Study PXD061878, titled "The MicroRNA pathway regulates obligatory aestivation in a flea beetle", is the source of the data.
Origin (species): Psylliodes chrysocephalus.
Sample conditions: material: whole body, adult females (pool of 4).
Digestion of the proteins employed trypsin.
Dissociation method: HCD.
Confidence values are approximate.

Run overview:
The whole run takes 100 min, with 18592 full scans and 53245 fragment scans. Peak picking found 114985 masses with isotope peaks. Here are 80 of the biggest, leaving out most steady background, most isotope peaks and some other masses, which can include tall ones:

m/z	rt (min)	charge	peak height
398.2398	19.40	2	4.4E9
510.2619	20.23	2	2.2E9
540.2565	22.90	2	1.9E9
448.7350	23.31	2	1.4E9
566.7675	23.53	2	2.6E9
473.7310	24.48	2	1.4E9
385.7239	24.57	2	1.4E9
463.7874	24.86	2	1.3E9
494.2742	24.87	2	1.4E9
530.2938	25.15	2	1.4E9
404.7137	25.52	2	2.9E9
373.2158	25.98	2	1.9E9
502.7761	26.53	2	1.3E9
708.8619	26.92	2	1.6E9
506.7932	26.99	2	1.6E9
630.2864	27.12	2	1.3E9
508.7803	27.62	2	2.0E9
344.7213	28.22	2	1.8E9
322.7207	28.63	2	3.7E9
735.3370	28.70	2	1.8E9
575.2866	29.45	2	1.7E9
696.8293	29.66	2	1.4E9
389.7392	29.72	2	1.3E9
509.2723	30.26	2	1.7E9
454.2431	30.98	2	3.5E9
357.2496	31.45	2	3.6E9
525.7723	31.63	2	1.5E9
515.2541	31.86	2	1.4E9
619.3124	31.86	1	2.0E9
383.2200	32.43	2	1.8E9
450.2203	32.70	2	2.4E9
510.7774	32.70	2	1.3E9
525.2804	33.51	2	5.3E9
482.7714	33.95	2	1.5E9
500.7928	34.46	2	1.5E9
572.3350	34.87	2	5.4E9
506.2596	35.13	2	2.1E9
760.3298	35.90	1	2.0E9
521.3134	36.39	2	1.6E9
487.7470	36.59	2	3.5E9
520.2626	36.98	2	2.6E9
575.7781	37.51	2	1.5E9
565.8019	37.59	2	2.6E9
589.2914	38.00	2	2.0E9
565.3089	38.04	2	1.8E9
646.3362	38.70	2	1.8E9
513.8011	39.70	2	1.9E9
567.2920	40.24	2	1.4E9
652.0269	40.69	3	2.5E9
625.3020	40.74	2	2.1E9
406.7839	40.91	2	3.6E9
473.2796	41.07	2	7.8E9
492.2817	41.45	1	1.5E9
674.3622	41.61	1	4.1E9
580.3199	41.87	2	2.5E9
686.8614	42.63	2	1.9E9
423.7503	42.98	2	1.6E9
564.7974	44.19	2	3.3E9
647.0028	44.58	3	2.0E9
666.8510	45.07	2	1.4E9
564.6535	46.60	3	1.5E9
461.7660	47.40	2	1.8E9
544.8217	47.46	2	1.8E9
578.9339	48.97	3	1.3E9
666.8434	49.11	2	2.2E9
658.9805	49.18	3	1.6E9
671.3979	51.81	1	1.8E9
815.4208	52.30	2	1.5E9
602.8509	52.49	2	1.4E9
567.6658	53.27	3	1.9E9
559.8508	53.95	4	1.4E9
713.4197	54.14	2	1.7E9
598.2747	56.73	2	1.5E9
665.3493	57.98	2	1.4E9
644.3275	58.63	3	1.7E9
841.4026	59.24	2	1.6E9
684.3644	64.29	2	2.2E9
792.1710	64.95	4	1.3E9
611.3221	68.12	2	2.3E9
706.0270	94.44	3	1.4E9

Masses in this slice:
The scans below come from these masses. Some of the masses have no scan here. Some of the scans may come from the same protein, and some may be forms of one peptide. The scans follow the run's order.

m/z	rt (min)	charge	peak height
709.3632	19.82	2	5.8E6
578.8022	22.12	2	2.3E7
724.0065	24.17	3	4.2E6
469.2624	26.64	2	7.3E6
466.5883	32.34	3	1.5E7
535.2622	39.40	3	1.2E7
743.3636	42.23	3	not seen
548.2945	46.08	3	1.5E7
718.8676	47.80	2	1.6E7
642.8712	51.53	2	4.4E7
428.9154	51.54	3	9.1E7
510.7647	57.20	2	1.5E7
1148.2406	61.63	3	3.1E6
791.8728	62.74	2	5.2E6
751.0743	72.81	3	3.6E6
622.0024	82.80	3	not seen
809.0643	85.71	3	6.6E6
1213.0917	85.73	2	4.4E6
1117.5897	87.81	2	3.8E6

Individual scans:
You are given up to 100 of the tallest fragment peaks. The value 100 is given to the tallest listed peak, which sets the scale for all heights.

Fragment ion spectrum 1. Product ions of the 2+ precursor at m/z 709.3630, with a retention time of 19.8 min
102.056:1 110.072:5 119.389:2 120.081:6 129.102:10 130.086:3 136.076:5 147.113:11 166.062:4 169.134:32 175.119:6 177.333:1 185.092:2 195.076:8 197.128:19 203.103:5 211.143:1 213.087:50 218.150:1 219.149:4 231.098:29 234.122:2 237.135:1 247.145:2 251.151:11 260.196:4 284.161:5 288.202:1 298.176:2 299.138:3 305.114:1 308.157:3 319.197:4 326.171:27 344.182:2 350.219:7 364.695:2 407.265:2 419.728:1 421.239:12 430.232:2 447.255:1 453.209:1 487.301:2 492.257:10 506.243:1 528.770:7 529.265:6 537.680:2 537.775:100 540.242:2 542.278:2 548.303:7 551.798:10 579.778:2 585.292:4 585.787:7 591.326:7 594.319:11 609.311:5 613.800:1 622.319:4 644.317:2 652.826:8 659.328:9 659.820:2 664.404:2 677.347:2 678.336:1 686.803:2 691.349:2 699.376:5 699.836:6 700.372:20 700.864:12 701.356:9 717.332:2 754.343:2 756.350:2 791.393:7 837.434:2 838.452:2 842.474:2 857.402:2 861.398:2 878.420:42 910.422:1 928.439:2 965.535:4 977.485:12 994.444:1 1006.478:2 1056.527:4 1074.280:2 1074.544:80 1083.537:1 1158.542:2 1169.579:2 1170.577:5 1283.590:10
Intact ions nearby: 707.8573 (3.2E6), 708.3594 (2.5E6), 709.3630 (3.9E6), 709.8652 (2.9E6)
Labelled peaks: 102.056 is a1; 129.102 is y1-H2O; 130.086 is y1-NH3; 147.113 is y1; 169.134 is int(PV-CO); 197.128 is int(PV); 203.103 is a2; 211.143 is int(IP); 213.087 is b2-H2O; 218.150 is y2; 231.098 is b2; 284.161 is int(PVS); 319.197 is y3; 326.171 is b3-H2O; 344.182 is b3; 430.232 is y4-NH3; 447.255 is y4; 528.770 is y10-H2O++; 529.265 is y10-NH3++; 537.775 is y10++; 548.303 is y5; 594.319 is y11++; 677.347 is y6; 791.393 is y7; 861.398 is y8-NH3; 878.420 is y8; 977.485 is y9; 1056.527 is y10-H2O; 1074.544 is y10
Possible sequences: {"ETIPVSNETQTAK": 0.99}
From: F-actin-capping protein subunit alpha (PSYICH_LOCUS2930, A0A9P0CCM1)

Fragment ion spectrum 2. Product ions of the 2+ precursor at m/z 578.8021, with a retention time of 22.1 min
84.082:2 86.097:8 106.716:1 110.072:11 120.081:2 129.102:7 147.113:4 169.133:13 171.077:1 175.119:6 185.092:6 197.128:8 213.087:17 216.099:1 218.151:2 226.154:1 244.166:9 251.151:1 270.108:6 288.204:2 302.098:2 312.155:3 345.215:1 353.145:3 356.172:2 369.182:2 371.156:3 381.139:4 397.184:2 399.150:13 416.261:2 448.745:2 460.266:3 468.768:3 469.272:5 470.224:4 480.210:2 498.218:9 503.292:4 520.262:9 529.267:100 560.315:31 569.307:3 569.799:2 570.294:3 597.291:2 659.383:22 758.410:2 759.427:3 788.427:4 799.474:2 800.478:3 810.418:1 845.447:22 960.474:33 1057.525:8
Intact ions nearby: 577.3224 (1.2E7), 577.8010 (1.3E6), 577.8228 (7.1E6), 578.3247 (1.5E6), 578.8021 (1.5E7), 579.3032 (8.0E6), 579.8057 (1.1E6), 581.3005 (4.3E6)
Labelled peaks: 86.097 is immonium L/I; 169.133 is a2; 175.119 is y1; 185.092 is int(PD-CO); 197.128 is b2; 213.087 is int(PD); 216.099 is int(SQ); 270.108 is int(PDG); 288.204 is y2; 302.098 is int(DGE); 312.155 is b3; 399.150 is int(PDGE); 416.261 is y3; 470.224 is a5; 480.210 is b5-H2O; 498.218 is b5; 503.292 is y4; 520.262 is y10-H2O++; 529.267 is y10++; 560.315 is y5; 569.799 is p-H2O++; 597.291 is b6; 659.383 is y6; 788.427 is y7; 845.447 is y8; 960.474 is y9; 1057.525 is y10
Possible sequences: {"VPDGEVGSQLR": 0.99}
From: Eukaryotic translation initiation factor 5A (PSYICH_LOCUS9746, A0A9P0GHB2)

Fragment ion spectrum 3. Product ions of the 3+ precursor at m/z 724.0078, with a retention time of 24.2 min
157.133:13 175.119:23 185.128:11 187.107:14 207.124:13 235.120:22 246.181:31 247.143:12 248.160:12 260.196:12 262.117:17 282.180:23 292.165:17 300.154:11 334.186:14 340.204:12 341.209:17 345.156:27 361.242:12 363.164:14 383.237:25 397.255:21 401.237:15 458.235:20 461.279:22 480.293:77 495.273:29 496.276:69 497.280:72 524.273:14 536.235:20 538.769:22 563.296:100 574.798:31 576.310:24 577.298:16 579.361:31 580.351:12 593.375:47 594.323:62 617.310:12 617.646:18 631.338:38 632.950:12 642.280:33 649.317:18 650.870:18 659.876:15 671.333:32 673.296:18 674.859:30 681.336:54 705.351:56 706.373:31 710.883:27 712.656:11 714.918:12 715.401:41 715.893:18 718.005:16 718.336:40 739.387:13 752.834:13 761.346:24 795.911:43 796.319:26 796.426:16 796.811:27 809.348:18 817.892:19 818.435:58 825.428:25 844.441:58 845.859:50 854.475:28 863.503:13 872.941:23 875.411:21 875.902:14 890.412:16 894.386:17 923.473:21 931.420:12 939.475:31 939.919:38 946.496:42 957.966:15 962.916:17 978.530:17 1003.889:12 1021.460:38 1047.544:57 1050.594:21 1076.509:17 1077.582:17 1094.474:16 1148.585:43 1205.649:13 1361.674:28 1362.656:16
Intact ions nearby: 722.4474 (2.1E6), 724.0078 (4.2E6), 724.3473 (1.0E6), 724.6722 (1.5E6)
Labelled peaks: 246.181 is y2; 292.165 is b2; 334.186 is int(VPH); 383.237 is y3; 480.293 is y4; 536.235 is b4; 538.769 is y9++; 579.361 is y5; 649.317 is b5; 673.296 is b11++; 681.336 is y12++; 718.005 is p-H2O+++; 718.336 is p-NH3+++; 752.834 is y13-NH3++; 761.346 is y13++; 796.319 is b13++; 809.348 is b6; 817.892 is y14++; 825.428 is y7; 845.859 is b14++; 875.411 is y15++; 894.386 is b15++; 931.420 is y16-NH3++; 939.475 is y8; 939.919 is y16++; 962.916 is b16++; 1021.460 is y17++; 1094.474 is b9; 1361.674 is y12
Possible sequences: {"KYEDIC(cam)PSTHNMDVPHVK": 0.99}
From: Eukaryotic translation initiation factor 5A (PSYICH_LOCUS9746, A0A9P0GHB2)

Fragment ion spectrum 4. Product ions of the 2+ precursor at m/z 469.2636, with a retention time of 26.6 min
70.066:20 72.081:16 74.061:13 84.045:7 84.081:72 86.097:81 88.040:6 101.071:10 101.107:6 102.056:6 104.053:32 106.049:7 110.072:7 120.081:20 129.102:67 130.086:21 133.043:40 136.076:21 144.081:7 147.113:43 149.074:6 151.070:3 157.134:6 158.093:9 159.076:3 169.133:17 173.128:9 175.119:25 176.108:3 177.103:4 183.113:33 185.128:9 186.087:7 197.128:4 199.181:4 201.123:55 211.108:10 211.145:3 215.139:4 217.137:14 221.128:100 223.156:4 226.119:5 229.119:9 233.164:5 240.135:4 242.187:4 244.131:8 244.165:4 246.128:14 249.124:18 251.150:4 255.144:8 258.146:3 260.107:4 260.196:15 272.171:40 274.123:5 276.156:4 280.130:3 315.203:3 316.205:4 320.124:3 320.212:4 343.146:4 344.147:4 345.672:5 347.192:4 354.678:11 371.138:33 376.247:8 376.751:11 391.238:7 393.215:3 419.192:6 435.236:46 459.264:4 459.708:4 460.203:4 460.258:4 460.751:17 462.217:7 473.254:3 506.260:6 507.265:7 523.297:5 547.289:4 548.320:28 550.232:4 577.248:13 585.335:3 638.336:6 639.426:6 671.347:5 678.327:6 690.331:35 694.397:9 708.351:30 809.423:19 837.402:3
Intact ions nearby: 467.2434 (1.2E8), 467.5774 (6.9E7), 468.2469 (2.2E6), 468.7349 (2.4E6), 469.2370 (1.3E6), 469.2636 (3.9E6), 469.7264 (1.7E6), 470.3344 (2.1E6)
Labelled peaks: 72.081 is immonium V; 84.081 is immonium K-NH3; 86.097 is immonium L/I; 101.107 is a1; 104.053 is immonium M; 120.081 is immonium F; 129.102 is y1-H2O; 130.086 is y1-NH3; 147.113 is y1; 226.119 is b2-H2O; 242.187 is y2-H2O; 244.131 is b2; 260.196 is y2; 320.124 is int(N(deam)GF); 391.238 is y3; 419.192 is int(N(deam)GFV); 460.258 is p-H2O++; 460.751 is p-NH3++; 547.289 is b5; 678.327 is b6; 694.397 is y6; 809.423 is y7
Possible sequences: {"KN(deam)GFVMLK": 0.65}
From: Eukaryotic translation initiation factor 5A (PSYICH_LOCUS9746, A0A9P0GHB2), if the peptide is right

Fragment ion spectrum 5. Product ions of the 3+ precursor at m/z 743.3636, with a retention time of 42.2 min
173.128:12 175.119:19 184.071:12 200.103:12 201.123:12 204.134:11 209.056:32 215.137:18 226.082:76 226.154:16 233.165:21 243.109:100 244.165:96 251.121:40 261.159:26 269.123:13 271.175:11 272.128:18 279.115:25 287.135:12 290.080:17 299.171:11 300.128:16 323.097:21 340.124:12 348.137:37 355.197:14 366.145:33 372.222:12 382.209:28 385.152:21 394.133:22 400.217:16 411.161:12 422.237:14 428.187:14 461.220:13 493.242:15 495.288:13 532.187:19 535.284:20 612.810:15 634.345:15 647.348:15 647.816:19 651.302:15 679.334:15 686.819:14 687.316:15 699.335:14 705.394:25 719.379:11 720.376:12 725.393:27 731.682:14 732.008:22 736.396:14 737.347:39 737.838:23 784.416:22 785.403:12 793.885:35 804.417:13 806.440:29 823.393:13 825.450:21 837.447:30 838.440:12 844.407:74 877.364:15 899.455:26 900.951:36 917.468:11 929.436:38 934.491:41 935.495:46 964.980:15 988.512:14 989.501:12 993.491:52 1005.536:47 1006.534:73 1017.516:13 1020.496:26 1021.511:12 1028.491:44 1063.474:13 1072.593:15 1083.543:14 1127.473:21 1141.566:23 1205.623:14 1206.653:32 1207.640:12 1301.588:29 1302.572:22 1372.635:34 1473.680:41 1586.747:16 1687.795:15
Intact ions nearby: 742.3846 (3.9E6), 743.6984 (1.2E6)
Labelled peaks: 226.082 is b2-NH3; 226.154 is y2-H2O; 243.109 is b2; 244.165 is y2; 299.171 is int(GGAI); 300.128 is b3; 340.124 is b4-NH3; 355.197 is y3-NH3; 372.222 is y3; 411.161 is b5-NH3; 428.187 is b5; 647.348 is y5; 651.302 is y10++; 686.819 is y11++; 687.316 is y11++ M+1; 737.347 is y12++; 784.416 is y6; 793.885 is y13++; 838.440 is b9-H2O; 844.407 is y14++; 900.951 is y15++; 964.980 is y17++; 993.491 is y18++; 1028.491 is y8; 1141.566 is y9; 1301.588 is y10; 1372.635 is y11; 1473.680 is y12; 1586.747 is y13; 1687.795 is y14
Possible sequences: {"NQGGAITLTAC(cam)IEDHQFQPK": 0.99}
From: F-actin-capping protein subunit alpha (PSYICH_LOCUS2930, A0A9P0CCM1)
Probable second peptide in the scan: MFSIAQTAVTTGTR [z=2] - 175.119 is y1; 279.115 is b2; 366.145 is b3; 535.284 is y5; 705.394 is y7; 806.440 is y8; 934.491 is y9; 1005.536 is y10

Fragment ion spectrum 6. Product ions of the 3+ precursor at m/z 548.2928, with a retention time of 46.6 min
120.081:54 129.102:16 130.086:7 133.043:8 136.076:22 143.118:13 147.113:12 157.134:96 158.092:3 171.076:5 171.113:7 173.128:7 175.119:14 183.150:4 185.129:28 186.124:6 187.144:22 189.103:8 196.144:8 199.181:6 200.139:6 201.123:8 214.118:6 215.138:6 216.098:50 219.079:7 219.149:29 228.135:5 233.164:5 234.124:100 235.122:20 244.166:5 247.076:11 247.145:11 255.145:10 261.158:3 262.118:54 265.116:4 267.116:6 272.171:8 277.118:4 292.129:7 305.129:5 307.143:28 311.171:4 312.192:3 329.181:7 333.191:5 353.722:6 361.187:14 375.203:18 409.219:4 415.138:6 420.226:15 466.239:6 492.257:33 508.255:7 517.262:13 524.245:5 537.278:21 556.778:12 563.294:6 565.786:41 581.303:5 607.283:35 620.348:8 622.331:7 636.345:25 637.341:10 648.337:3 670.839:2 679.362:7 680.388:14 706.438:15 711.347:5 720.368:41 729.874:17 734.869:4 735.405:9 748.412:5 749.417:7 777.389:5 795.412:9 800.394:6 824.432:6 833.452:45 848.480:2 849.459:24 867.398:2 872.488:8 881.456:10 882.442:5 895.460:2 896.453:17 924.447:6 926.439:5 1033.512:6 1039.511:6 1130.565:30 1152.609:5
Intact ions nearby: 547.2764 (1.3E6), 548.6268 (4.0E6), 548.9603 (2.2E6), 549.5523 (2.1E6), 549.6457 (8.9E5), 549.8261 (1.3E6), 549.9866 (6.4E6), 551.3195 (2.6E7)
Labelled peaks: 120.081 is immonium F; 129.102 is y1-H2O; 130.086 is y1-NH3; 133.043 is immonium C(cam); 147.113 is y1; 157.134 is a2; 185.129 is b2; 307.143 is y2; 311.171 is int(LTN-H2O); 329.181 is int(LTN); 420.226 is y3; 508.255 is y8-H2O++; 517.262 is y8++; 556.778 is y9-H2O++; 565.786 is y9++; 622.331 is y10++; 670.839 is y11-NH3++; 711.347 is int(PHTDFI); 729.874 is y12++; 777.389 is y6-H2O; 795.412 is y6; 896.453 is y7; 1033.512 is y8; 1130.565 is y9
Possible sequences: {"ALTNLPHTDFILC(cam)K": 0.99}
From: Eukaryotic translation initiation factor 3 subunit K (PSYICH_LOCUS5714, A0A9P0CS99)

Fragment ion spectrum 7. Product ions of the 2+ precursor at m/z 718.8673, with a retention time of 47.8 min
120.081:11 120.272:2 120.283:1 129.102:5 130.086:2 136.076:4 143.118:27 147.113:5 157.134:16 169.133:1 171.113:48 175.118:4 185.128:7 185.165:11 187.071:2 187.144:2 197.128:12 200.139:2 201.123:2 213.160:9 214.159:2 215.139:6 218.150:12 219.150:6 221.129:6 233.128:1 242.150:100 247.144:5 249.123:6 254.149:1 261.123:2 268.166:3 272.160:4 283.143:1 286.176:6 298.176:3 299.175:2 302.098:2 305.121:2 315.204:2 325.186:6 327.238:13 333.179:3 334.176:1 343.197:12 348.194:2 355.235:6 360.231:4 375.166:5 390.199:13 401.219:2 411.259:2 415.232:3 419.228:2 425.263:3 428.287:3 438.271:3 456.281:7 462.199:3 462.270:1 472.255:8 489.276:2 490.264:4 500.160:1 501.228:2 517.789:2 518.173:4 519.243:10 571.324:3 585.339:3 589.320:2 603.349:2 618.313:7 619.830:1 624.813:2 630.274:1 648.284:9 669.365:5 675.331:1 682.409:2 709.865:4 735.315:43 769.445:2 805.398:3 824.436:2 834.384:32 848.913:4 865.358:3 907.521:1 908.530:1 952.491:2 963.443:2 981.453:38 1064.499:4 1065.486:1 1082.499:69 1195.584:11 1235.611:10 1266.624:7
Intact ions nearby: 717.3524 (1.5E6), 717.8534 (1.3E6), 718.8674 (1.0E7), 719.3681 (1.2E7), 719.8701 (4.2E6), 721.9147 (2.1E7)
Labelled peaks: 120.081 is immonium F; 129.102 is y1-H2O; 130.086 is y1-NH3; 143.118 is a2; 147.113 is y1; 157.134 is int(LA-CO); 171.113 is b2; 185.128 is int(LA); 187.071 is int(EG); 187.144 is int(IT-CO); 197.128 is int(IT-H2O); 200.139 is y2-H2O; 201.123 is y2-NH3; 215.139 is int(IT); 218.150 is y2; 219.150 is int(FV-CO); 221.129 is int(TF-CO); 242.150 is b3; 247.144 is int(FV); 249.123 is int(TF); 268.166 is int(AIT-H2O); 286.176 is int(AIT); 302.098 is int(EGD); 327.238 is a4; 333.179 is y3; 334.176 is int(FVS); 348.194 is int(TFV); 355.235 is b4; 390.199 is y4; 428.287 is a5; 438.271 is b5-H2O; 456.281 is b5; 501.228 is y5-H2O; 519.243 is y5; 585.339 is b6-H2O; 603.349 is b6; 624.813 is y12-H2O++; 630.274 is y6-H2O; 648.284 is y6; 709.865 is p-H2O++; 735.315 is y7; 834.384 is y8; 963.443 is y9-H2O; 981.453 is y9; 1064.499 is y10-H2O; 1082.499 is y10; 1195.584 is y11; 1266.624 is y12
Possible sequences: {"GLAITFVSEEGDAK": 0.99}
From: RNA helicase (PSYICH_LOCUS13368, A0A9P0D8Z1)

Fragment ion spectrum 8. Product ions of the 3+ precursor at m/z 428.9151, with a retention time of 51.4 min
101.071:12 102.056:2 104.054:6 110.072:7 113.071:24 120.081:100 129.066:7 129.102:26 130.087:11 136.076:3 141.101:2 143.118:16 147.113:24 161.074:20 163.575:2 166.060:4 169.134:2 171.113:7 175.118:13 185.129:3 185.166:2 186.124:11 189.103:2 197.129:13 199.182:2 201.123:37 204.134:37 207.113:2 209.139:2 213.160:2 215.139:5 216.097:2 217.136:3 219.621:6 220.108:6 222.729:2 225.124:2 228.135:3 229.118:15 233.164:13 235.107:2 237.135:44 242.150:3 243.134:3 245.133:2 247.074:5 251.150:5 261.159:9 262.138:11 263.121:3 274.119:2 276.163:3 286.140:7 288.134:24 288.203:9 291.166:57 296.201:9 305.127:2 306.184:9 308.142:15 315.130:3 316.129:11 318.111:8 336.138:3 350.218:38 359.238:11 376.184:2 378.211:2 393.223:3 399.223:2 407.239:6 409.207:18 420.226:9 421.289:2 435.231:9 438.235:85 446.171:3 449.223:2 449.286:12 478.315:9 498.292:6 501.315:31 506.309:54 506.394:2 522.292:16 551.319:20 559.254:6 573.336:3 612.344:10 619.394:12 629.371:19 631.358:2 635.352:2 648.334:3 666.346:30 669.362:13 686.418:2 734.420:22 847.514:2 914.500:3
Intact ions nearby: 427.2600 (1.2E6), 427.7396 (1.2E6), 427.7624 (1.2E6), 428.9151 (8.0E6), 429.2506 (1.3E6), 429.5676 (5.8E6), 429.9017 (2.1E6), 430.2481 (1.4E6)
Labelled peaks: 110.072 is immonium H; 120.081 is immonium F; 129.102 is y1-H2O; 130.087 is y1-NH3; 143.118 is int(GI-CO); 147.113 is y1; 171.113 is int(GI); 185.166 is int(LV-CO); 186.124 is y2-H2O; 201.123 is int(ID-CO); 204.134 is y2; 207.113 is int(FS-CO); 209.139 is a2; 213.160 is int(LV); 219.621 is y4++; 229.118 is int(ID); 233.164 is int(IF-CO); 235.107 is int(FS); 237.135 is b2; 251.150 is int(HL); 261.159 is int(IF); 276.163 is y5++; 286.140 is int(GID); 291.166 is y3; 350.218 is b3; 376.184 is int(DIF); 399.223 is int(GIDI); 407.239 is int(HLVG); 420.226 is y4-H2O; 421.289 is a4; 438.235 is y4; 449.286 is b4; 478.315 is a5; 506.309 is b5; 551.319 is y5; 619.394 is b6; 648.334 is y6-H2O; 666.346 is y6; 734.420 is b7
Possible sequences: {"VHLVGIDIFSGK": 0.99}
From: Eukaryotic translation initiation factor 5A (PSYICH_LOCUS9746, A0A9P0GHB2)
Probable second peptide in the scan: GAIMDAVQAAALR [z=3] - 129.066 is b2; 175.118 is y1; 242.150 is b3; 288.203 is y2; 359.238 is y3; 501.315 is y5; 559.254 is b6; 629.371 is y6; 914.500 is y9

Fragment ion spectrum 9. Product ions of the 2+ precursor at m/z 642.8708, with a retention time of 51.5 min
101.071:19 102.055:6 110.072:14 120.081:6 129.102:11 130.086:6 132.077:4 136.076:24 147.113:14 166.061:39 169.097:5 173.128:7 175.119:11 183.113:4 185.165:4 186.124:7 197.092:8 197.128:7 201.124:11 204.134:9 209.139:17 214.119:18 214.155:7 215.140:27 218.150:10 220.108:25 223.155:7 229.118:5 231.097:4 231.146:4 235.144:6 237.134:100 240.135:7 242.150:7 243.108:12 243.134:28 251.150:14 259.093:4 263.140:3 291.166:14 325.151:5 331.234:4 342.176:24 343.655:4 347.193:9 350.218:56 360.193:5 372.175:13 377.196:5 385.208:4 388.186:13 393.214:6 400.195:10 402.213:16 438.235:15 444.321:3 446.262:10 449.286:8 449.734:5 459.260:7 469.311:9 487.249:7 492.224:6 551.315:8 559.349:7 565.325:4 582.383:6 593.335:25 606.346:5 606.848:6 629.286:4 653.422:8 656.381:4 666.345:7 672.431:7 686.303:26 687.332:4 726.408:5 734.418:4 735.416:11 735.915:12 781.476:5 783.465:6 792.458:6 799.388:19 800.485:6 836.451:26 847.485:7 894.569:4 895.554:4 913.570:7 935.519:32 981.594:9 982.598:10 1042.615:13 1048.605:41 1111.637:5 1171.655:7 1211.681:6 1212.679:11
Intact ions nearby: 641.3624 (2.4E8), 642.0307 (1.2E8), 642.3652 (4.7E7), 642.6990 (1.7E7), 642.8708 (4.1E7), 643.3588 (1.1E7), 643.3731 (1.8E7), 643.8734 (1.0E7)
The same neutral mass as scan 8, at another charge and at about the same time. Recurring here: that scan's b4, b7, y1, y2, y3, y4, y5 and y6.
Labelled peaks: 110.072 is immonium H; 120.081 is immonium F; 129.102 is y1-H2O; 130.086 is y1-NH3; 147.113 is y1; 186.124 is y2-H2O; 204.134 is y2; 209.139 is a2; 237.134 is b2; 291.166 is y3; 350.218 is b3; 385.208 is int(VGID); 438.235 is y4; 449.286 is b4; 459.260 is y9-H2O++; 551.315 is y5; 593.335 is y11++; 666.345 is y6; 734.418 is b7; 836.451 is y8; 935.519 is y9; 1048.605 is y10
Possible sequences: {"VHLVGIDIFSGK": 0.99}
From: Eukaryotic translation initiation factor 5A (PSYICH_LOCUS9746, A0A9P0GHB2)

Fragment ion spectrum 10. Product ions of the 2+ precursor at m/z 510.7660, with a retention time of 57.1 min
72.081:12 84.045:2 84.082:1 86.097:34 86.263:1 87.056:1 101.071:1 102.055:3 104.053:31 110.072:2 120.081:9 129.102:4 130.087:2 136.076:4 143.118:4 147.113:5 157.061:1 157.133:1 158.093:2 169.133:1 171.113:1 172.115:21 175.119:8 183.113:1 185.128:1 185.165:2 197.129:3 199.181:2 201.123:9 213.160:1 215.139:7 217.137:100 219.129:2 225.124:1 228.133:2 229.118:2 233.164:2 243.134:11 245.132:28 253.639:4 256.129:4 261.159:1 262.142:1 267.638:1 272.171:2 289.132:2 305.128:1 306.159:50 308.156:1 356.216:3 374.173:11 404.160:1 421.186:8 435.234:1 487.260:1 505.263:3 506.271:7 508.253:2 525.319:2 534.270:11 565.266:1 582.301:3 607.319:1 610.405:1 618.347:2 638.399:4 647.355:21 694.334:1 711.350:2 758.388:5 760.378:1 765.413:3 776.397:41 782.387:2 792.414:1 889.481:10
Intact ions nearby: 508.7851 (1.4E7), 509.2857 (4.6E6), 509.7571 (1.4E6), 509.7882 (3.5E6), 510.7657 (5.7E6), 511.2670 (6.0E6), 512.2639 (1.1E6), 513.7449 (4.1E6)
Labelled peaks: 84.045 is immonium E-H2O; 86.097 is immonium L/I; 102.055 is immonium E; 104.053 is immonium M; 158.093 is y1-NH3; 175.119 is y1; 201.123 is int(LD-CO); 215.139 is int(LE-CO); 217.137 is a2; 225.124 is int(LE-H2O); 229.118 is int(LD); 243.134 is int(LE); 245.132 is b2; 267.638 is y4++; 289.132 is y2-NH3; 306.159 is y2; 356.216 is int(LEL); 374.173 is b3; 404.160 is y3-NH3; 421.186 is y3; 487.260 is b4; 534.270 is y4; 647.355 is y5; 758.388 is y6-H2O; 776.397 is y6; 889.481 is y7
Possible sequences: {"MLELLDMR": 0.99}
From: RNA helicase (PSYICH_LOCUS13368, A0A9P0D8Z1)
Probable second peptide in the scan: RIPASILAEFYPR [z=3] - 272.171 is y2; 435.234 is y3; 582.301 is y4; 638.399 is b6; 711.350 is y5; 782.387 is y6

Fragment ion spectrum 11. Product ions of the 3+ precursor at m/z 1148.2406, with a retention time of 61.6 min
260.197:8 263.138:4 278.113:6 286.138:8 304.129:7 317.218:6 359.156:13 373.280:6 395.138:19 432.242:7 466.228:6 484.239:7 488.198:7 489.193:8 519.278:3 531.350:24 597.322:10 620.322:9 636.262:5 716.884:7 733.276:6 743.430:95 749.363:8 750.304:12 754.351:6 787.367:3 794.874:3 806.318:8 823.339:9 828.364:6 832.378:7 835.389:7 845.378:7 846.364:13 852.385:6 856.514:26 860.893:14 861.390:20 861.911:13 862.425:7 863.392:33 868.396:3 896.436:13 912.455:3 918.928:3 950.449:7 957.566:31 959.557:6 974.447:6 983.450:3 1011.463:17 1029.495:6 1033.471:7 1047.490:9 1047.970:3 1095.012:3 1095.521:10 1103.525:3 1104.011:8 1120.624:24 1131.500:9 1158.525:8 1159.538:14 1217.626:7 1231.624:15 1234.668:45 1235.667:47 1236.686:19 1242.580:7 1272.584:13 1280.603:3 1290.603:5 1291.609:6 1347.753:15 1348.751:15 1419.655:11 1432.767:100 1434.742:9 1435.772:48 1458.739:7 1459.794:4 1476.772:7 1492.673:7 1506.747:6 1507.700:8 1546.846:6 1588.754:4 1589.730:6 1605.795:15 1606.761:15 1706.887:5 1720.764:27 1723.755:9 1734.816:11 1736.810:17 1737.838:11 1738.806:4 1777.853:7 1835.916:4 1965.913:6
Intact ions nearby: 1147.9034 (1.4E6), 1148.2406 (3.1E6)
Labelled peaks: 260.197 is y2; 359.156 is int(TEQ); 373.280 is y3; 395.138 is b3; 484.239 is int(PDGTI); 488.198 is int(ETEQ); 531.350 is y5; 597.322 is int(PIKEE); 743.430 is y7; 794.874 is b14-NH3++; 806.318 is b7-NH3; 823.339 is b7; 856.514 is y8; 957.566 is y9; 1033.471 is b9; 1095.012 is b19-NH3++; 1095.521 is b19-NH3++ M+1; 1103.525 is b19++; 1120.624 is y10; 1234.668 is y11; 1235.667 is y11 M+1; 1347.753 is y12; 1348.751 is y12 M+1; 1419.655 is b12
Possible sequences: {"AC(cam)YLSNNPIKEESVETEQINYTLPDGTIIK with an M+3 precursor": 0.50, "AC(cam)YLSNNPIKEESVETEQ(deam)INYTLPDGTIIK with an M+2 precursor": 0.45, "AC(cam)YLSNNPIKEESVETEQIN(deam)YTLPDGTIIK with an M+2 precursor": 0.05}
The extra dalton could be deamidation or an isotope peak.
From: Beta-centractin (PSYICH_LOCUS2142, A0A9P0CGR6)

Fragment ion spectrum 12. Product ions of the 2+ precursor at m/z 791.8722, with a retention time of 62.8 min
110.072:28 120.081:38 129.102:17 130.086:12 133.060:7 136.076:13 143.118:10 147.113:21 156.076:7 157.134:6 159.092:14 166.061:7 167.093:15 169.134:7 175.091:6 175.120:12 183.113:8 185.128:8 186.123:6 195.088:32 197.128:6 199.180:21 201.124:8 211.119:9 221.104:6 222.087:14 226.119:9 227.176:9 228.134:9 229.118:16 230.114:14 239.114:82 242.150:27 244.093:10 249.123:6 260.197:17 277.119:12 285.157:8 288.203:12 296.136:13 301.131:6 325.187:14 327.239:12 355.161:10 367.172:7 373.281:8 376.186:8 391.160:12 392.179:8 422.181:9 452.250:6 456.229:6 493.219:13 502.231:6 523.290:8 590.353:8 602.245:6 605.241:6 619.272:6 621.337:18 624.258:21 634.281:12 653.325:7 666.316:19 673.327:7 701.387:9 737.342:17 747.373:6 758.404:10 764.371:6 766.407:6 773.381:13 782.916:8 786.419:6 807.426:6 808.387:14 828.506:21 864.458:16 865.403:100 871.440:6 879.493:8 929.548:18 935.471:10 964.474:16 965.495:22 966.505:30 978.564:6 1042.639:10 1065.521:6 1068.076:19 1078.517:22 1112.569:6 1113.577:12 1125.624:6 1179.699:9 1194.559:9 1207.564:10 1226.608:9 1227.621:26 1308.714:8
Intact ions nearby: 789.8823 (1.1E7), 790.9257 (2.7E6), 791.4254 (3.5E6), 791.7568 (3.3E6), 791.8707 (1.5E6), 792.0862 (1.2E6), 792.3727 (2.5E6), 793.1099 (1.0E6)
Labelled peaks: 120.081 is immonium F; 175.120 is y1; 201.124 is a2; 228.134 is int(VGA); 229.118 is b2; 242.150 is int(GAI); 376.186 is b3; 391.160 is int(FEN); 422.181 is y3; 493.219 is y4; 602.245 is b5-NH3; 619.272 is b5; 624.258 is y5; 737.342 is y6; 808.387 is y7; 865.403 is y8; 964.474 is y9; 1078.517 is y10; 1207.564 is y11
Possible sequences: {"IDFENVGAIMASC(cam)R": 0.99}
From: Eukaryotic translation initiation factor 3 subunit K (PSYICH_LOCUS5714, A0A9P0CS99)

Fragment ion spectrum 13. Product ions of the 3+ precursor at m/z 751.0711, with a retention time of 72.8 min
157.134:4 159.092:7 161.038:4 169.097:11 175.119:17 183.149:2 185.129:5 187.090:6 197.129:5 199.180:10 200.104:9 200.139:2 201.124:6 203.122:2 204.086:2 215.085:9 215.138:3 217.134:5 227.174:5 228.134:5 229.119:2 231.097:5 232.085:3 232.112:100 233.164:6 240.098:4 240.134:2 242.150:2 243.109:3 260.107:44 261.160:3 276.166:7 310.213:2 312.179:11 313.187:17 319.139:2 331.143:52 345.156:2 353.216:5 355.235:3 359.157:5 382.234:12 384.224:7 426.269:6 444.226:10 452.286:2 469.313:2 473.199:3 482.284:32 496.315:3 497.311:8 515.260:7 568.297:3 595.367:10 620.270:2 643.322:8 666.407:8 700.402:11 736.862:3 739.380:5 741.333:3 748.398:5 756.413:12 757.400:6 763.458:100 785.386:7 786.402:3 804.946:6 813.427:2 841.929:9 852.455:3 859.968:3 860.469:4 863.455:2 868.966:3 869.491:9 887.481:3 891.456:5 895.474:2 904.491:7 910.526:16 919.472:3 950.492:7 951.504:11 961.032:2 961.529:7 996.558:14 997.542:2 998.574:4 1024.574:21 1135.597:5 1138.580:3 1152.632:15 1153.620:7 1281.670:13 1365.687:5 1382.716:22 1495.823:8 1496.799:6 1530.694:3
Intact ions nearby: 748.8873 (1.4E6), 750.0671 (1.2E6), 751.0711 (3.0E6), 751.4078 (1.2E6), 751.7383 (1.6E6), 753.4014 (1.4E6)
Labelled peaks: 157.134 is int(AL-CO); 169.097 is int(PA); 175.119 is y1; 185.129 is int(AL); 197.129 is int(LT-H2O); 199.180 is int(LL-CO); 200.104 is int(AQ); 215.138 is int(LT); 227.174 is int(LL); 231.097 is int(TE); 232.112 is a2; 242.150 is int(QL); 243.109 is int(QN); 260.107 is b2; 312.179 is y2; 313.187 is int(LAQ); 331.143 is b3; 355.235 is int(QLL); 359.157 is int(TEQ); 382.234 is y7++; 384.224 is int(ALAQ); 426.269 is int(LAQL); 444.226 is b4; 452.286 is int(PAIGI); 473.199 is int(TEQN); 482.284 is y4; 515.260 is b5; 568.297 is y10-NH3++; 595.367 is y5; 643.322 is b6; 666.407 is y6; 739.380 is b7-NH3; 748.398 is y13++; 756.413 is b7; 763.458 is y7; 804.946 is y14++; 852.455 is b8-NH3; 859.968 is y15-H2O++; 860.469 is y15-NH3++; 868.966 is y15++; 869.491 is b8; 895.474 is y16-H2O++; 904.491 is y16++; 910.526 is y8; 961.032 is y17++; 996.558 is y18++; 1024.574 is y9; 1135.597 is y10-NH3; 1152.632 is y10; 1281.670 is y11; 1365.687 is y12-NH3; 1382.716 is y12; 1495.823 is y13
Possible sequences: {"C(cam)VALAQLLTEQNFPAIGIHR": 0.99}
From: RNA helicase (PSYICH_LOCUS13368, A0A9P0D8Z1)

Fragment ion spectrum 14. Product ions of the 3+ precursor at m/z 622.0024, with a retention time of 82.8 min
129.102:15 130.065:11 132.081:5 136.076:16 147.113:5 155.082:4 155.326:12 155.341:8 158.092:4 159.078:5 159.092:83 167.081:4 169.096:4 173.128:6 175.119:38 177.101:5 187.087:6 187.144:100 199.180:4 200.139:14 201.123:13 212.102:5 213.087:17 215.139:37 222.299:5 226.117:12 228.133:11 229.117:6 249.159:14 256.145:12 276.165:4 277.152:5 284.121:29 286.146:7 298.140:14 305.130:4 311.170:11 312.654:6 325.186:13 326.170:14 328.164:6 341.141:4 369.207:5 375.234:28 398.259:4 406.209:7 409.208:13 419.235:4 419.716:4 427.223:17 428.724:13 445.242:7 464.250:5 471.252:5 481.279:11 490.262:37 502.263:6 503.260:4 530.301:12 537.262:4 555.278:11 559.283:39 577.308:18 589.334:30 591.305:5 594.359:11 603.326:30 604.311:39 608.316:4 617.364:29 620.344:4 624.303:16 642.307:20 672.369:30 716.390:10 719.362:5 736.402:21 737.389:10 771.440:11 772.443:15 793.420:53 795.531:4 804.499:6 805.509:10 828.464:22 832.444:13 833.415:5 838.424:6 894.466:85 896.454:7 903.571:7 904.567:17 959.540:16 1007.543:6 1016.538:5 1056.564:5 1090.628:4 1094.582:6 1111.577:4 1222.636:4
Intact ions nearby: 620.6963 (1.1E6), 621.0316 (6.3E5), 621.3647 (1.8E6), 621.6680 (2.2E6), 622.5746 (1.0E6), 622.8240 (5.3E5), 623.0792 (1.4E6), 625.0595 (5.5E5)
Labelled peaks: 158.092 is y1-NH3; 175.119 is y1; 187.144 is a2; 215.139 is b2; 326.170 is int(LPD); 375.234 is y3; 409.208 is b4-H2O; 427.223 is b4; 490.262 is y4; 555.278 is int(PDLTQ); 589.334 is y5; 642.307 is int(PDLTQS); 719.362 is y6-NH3; 736.402 is y6; 793.420 is y7; 838.424 is b8-H2O; 894.466 is y8; 1007.543 is y9; 1094.582 is y10; 1222.636 is y11
Possible sequences: {"TLPDLTQSITGFVDSIR with an M+1 precursor": 0.99}
From: Eukaryotic translation initiation factor 3 subunit K (PSYICH_LOCUS5714, A0A9P0CS99)

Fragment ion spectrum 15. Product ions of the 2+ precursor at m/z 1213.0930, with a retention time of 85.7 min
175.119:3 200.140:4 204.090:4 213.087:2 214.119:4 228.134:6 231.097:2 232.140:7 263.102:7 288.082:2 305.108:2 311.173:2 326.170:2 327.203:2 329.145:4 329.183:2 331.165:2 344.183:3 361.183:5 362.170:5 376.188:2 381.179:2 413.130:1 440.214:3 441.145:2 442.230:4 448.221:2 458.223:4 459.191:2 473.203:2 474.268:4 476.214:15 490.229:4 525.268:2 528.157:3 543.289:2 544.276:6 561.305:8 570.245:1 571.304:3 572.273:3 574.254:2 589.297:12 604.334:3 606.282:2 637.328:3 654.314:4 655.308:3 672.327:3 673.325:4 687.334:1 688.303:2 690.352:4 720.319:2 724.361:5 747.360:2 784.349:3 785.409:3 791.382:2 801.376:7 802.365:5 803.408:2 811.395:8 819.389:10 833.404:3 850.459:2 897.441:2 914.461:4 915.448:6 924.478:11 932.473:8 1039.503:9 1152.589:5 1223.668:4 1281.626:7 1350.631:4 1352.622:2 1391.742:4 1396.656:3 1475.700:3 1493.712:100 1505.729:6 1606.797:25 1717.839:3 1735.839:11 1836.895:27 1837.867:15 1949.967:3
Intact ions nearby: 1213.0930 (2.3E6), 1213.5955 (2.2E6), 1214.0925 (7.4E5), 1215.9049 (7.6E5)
Labelled peaks: 175.119 is y1; 200.140 is int(NI-CO); 213.087 is int(PD); 214.119 is int(VN); 228.134 is int(NI); 231.097 is int(TE); 232.140 is y2; 263.102 is b2; 311.173 is int(NIT-H2O); 326.170 is int(LPD); 327.203 is int(VNI); 329.145 is int(DVN); 329.183 is int(NIT); 344.183 is int(ITE); 361.183 is y3; 362.170 is b3; 442.230 is int(DVNI); 448.221 is a4; 458.223 is int(NITE); 459.191 is b4-NH3; 474.268 is y4; 476.214 is b4; 561.305 is a5; 570.245 is int(PDEID); 572.273 is b5-NH3; 589.297 is b5; 637.328 is y5; 673.325 is b6-NH3; 690.352 is b6; 724.361 is y6; 747.360 is y13++; 801.376 is b7-H2O; 802.365 is b7-NH3; 811.395 is y7; 819.389 is b7; 914.461 is b8-H2O; 915.448 is b8-NH3; 924.478 is y8; 932.473 is b8; 1039.503 is y9; 1152.589 is y10; 1281.626 is y11; 1396.656 is y12; 1475.700 is y13-H2O; 1493.712 is y13; 1606.797 is y14; 1717.839 is y15-H2O; 1735.839 is y15; 1836.895 is y16; 1949.967 is y17
Possible sequences: {"FDVNITELPDEIDLSSYIEGR": 0.99}
From: RNA helicase (PSYICH_LOCUS13368, A0A9P0D8Z1)

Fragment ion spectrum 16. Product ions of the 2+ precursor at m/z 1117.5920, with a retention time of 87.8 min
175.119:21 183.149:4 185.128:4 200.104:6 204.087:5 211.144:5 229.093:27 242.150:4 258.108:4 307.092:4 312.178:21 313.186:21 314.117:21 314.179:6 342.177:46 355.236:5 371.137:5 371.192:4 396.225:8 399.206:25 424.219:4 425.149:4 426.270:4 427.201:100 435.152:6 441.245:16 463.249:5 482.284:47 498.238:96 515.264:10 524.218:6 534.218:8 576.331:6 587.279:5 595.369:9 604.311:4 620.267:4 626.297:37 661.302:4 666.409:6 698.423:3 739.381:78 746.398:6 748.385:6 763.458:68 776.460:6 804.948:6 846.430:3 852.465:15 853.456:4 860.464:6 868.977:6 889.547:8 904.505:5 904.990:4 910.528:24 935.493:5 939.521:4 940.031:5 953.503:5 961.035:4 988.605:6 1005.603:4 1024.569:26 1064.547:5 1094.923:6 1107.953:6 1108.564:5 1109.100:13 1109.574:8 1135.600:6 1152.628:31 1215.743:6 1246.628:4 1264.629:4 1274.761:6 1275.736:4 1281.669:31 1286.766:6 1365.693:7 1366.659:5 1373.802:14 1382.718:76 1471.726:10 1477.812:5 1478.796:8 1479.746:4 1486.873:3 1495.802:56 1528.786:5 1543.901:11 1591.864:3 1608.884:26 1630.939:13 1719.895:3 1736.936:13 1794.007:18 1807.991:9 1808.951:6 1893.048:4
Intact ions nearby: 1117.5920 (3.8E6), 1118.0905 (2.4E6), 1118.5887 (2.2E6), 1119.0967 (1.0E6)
Against scan 13, this peptide measures about 17.02 Da lighter. The peaks in common include that scan's y9, y10, y11, y12, y13, y14++, y15++ and y17++. Moved by the same mass: scan 13's b3 to 314.117, b4 to 427.201, b5 to 498.238, b6 to 626.297, b7 to 739.381.
Labelled peaks: 175.119 is y1; 185.128 is int(AL); 200.104 is int(AQ); 242.150 is int(QL); 258.108 is int(EQ); 312.178 is y2; 313.186 is int(LAQ); 314.117 is b3; 355.236 is int(QLL); 399.206 is a4; 426.270 is int(LAQL); 427.201 is b4; 482.284 is y4; 498.238 is b5; 595.369 is y5; 626.297 is b6; 666.409 is y6; 739.381 is b7; 763.458 is y7; 804.948 is y14++; 852.465 is b8; 860.464 is y15-NH3++; 868.977 is y15++; 910.528 is y8; 935.493 is b9-H2O; 961.035 is y17++; 1024.569 is y9; 1064.547 is b10-H2O; 1135.600 is y10-NH3; 1152.628 is y10; 1281.669 is y11; 1365.693 is y12-NH3; 1382.718 is y12; 1471.726 is b13; 1495.802 is y13; 1591.864 is y14-NH3; 1608.884 is y14; 1736.936 is y15; 1807.991 is y16
Possible sequences: {"C(pyrocam)VALAQLLTEQNFPAIGIHR": 0.70}
From: RNA helicase (PSYICH_LOCUS13368, A0A9P0D8Z1), if the peptide is right

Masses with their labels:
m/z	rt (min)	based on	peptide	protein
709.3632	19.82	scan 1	ETIPVSNETQTAK	F-actin-capping protein subunit alpha (A0A9P0CCM1)
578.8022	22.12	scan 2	VPDGEVGSQLR	Eukaryotic translation initiation factor 5A (A0A9P0GHB2)
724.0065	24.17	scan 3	KYEDIC(cam)PSTHNMDVPHVK	Eukaryotic translation initiation factor 5A (A0A9P0GHB2)
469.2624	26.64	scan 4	KN(deam)GFVMLK (uncertain)	Eukaryotic translation initiation factor 5A (A0A9P0GHB2), if the peptide is right
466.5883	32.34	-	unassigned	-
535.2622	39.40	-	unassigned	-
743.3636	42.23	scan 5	NQGGAITLTAC(cam)IEDHQFQPK	F-actin-capping protein subunit alpha (A0A9P0CCM1)
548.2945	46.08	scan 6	ALTNLPHTDFILC(cam)K	Eukaryotic translation initiation factor 3 subunit K (A0A9P0CS99)
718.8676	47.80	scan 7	GLAITFVSEEGDAK	RNA helicase (A0A9P0D8Z1)
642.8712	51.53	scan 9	VHLVGIDIFSGK	Eukaryotic translation initiation factor 5A (A0A9P0GHB2)
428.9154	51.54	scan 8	VHLVGIDIFSGK	Eukaryotic translation initiation factor 5A (A0A9P0GHB2)
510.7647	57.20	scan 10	MLELLDMR	RNA helicase (A0A9P0D8Z1)
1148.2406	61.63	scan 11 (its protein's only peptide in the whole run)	AC(cam)YLSNNPIKEESVETEQINYTLPDGTIIK with an M+3 precursor (uncertain)	Beta-centractin (A0A9P0CGR6) (rests on one peptide)
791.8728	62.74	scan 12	IDFENVGAIMASC(cam)R	Eukaryotic translation initiation factor 3 subunit K (A0A9P0CS99)
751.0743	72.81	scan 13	C(cam)VALAQLLTEQNFPAIGIHR	RNA helicase (A0A9P0D8Z1)
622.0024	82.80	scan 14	TLPDLTQSITGFVDSIR with an M+1 precursor	Eukaryotic translation initiation factor 3 subunit K (A0A9P0CS99)
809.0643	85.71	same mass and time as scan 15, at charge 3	FDVNITELPDEIDLSSYIEGR	RNA helicase (A0A9P0D8Z1)
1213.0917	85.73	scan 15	FDVNITELPDEIDLSSYIEGR	RNA helicase (A0A9P0D8Z1)
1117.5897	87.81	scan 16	C(pyrocam)VALAQLLTEQNFPAIGIHR (uncertain)	RNA helicase (A0A9P0D8Z1), if the peptide is right

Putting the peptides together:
- Scans 1 and 5: 2 peptides of F-actin-capping protein subunit alpha (PSYICH_LOCUS2930, A0A9P0CCM1). These scans cover residues 172-191 and 240-252 of its 312 residues.
- Scans 2, 3, 8 and 9: 3 peptides of Eukaryotic translation initiation factor 5A (PSYICH_LOCUS9746, A0A9P0GHB2). These scans cover residues 59-88 and 118-128 of its 161 residues. Scan 4 may belong here too.
- Scans 6, 12 and 14: 3 peptides of Eukaryotic translation initiation factor 3 subunit K (PSYICH_LOCUS5714, A0A9P0CS99). These scans cover residues 71-84, 121-137 and 203-216 of its 216 residues.
- Scans 7, 10, 13 and 15: 4 peptides of RNA helicase (PSYICH_LOCUS13368, A0A9P0D8Z1). These scans cover residues 199-206, 298-317, 383-396 and 405-425 of its 425 residues. Scan 16 may belong here too.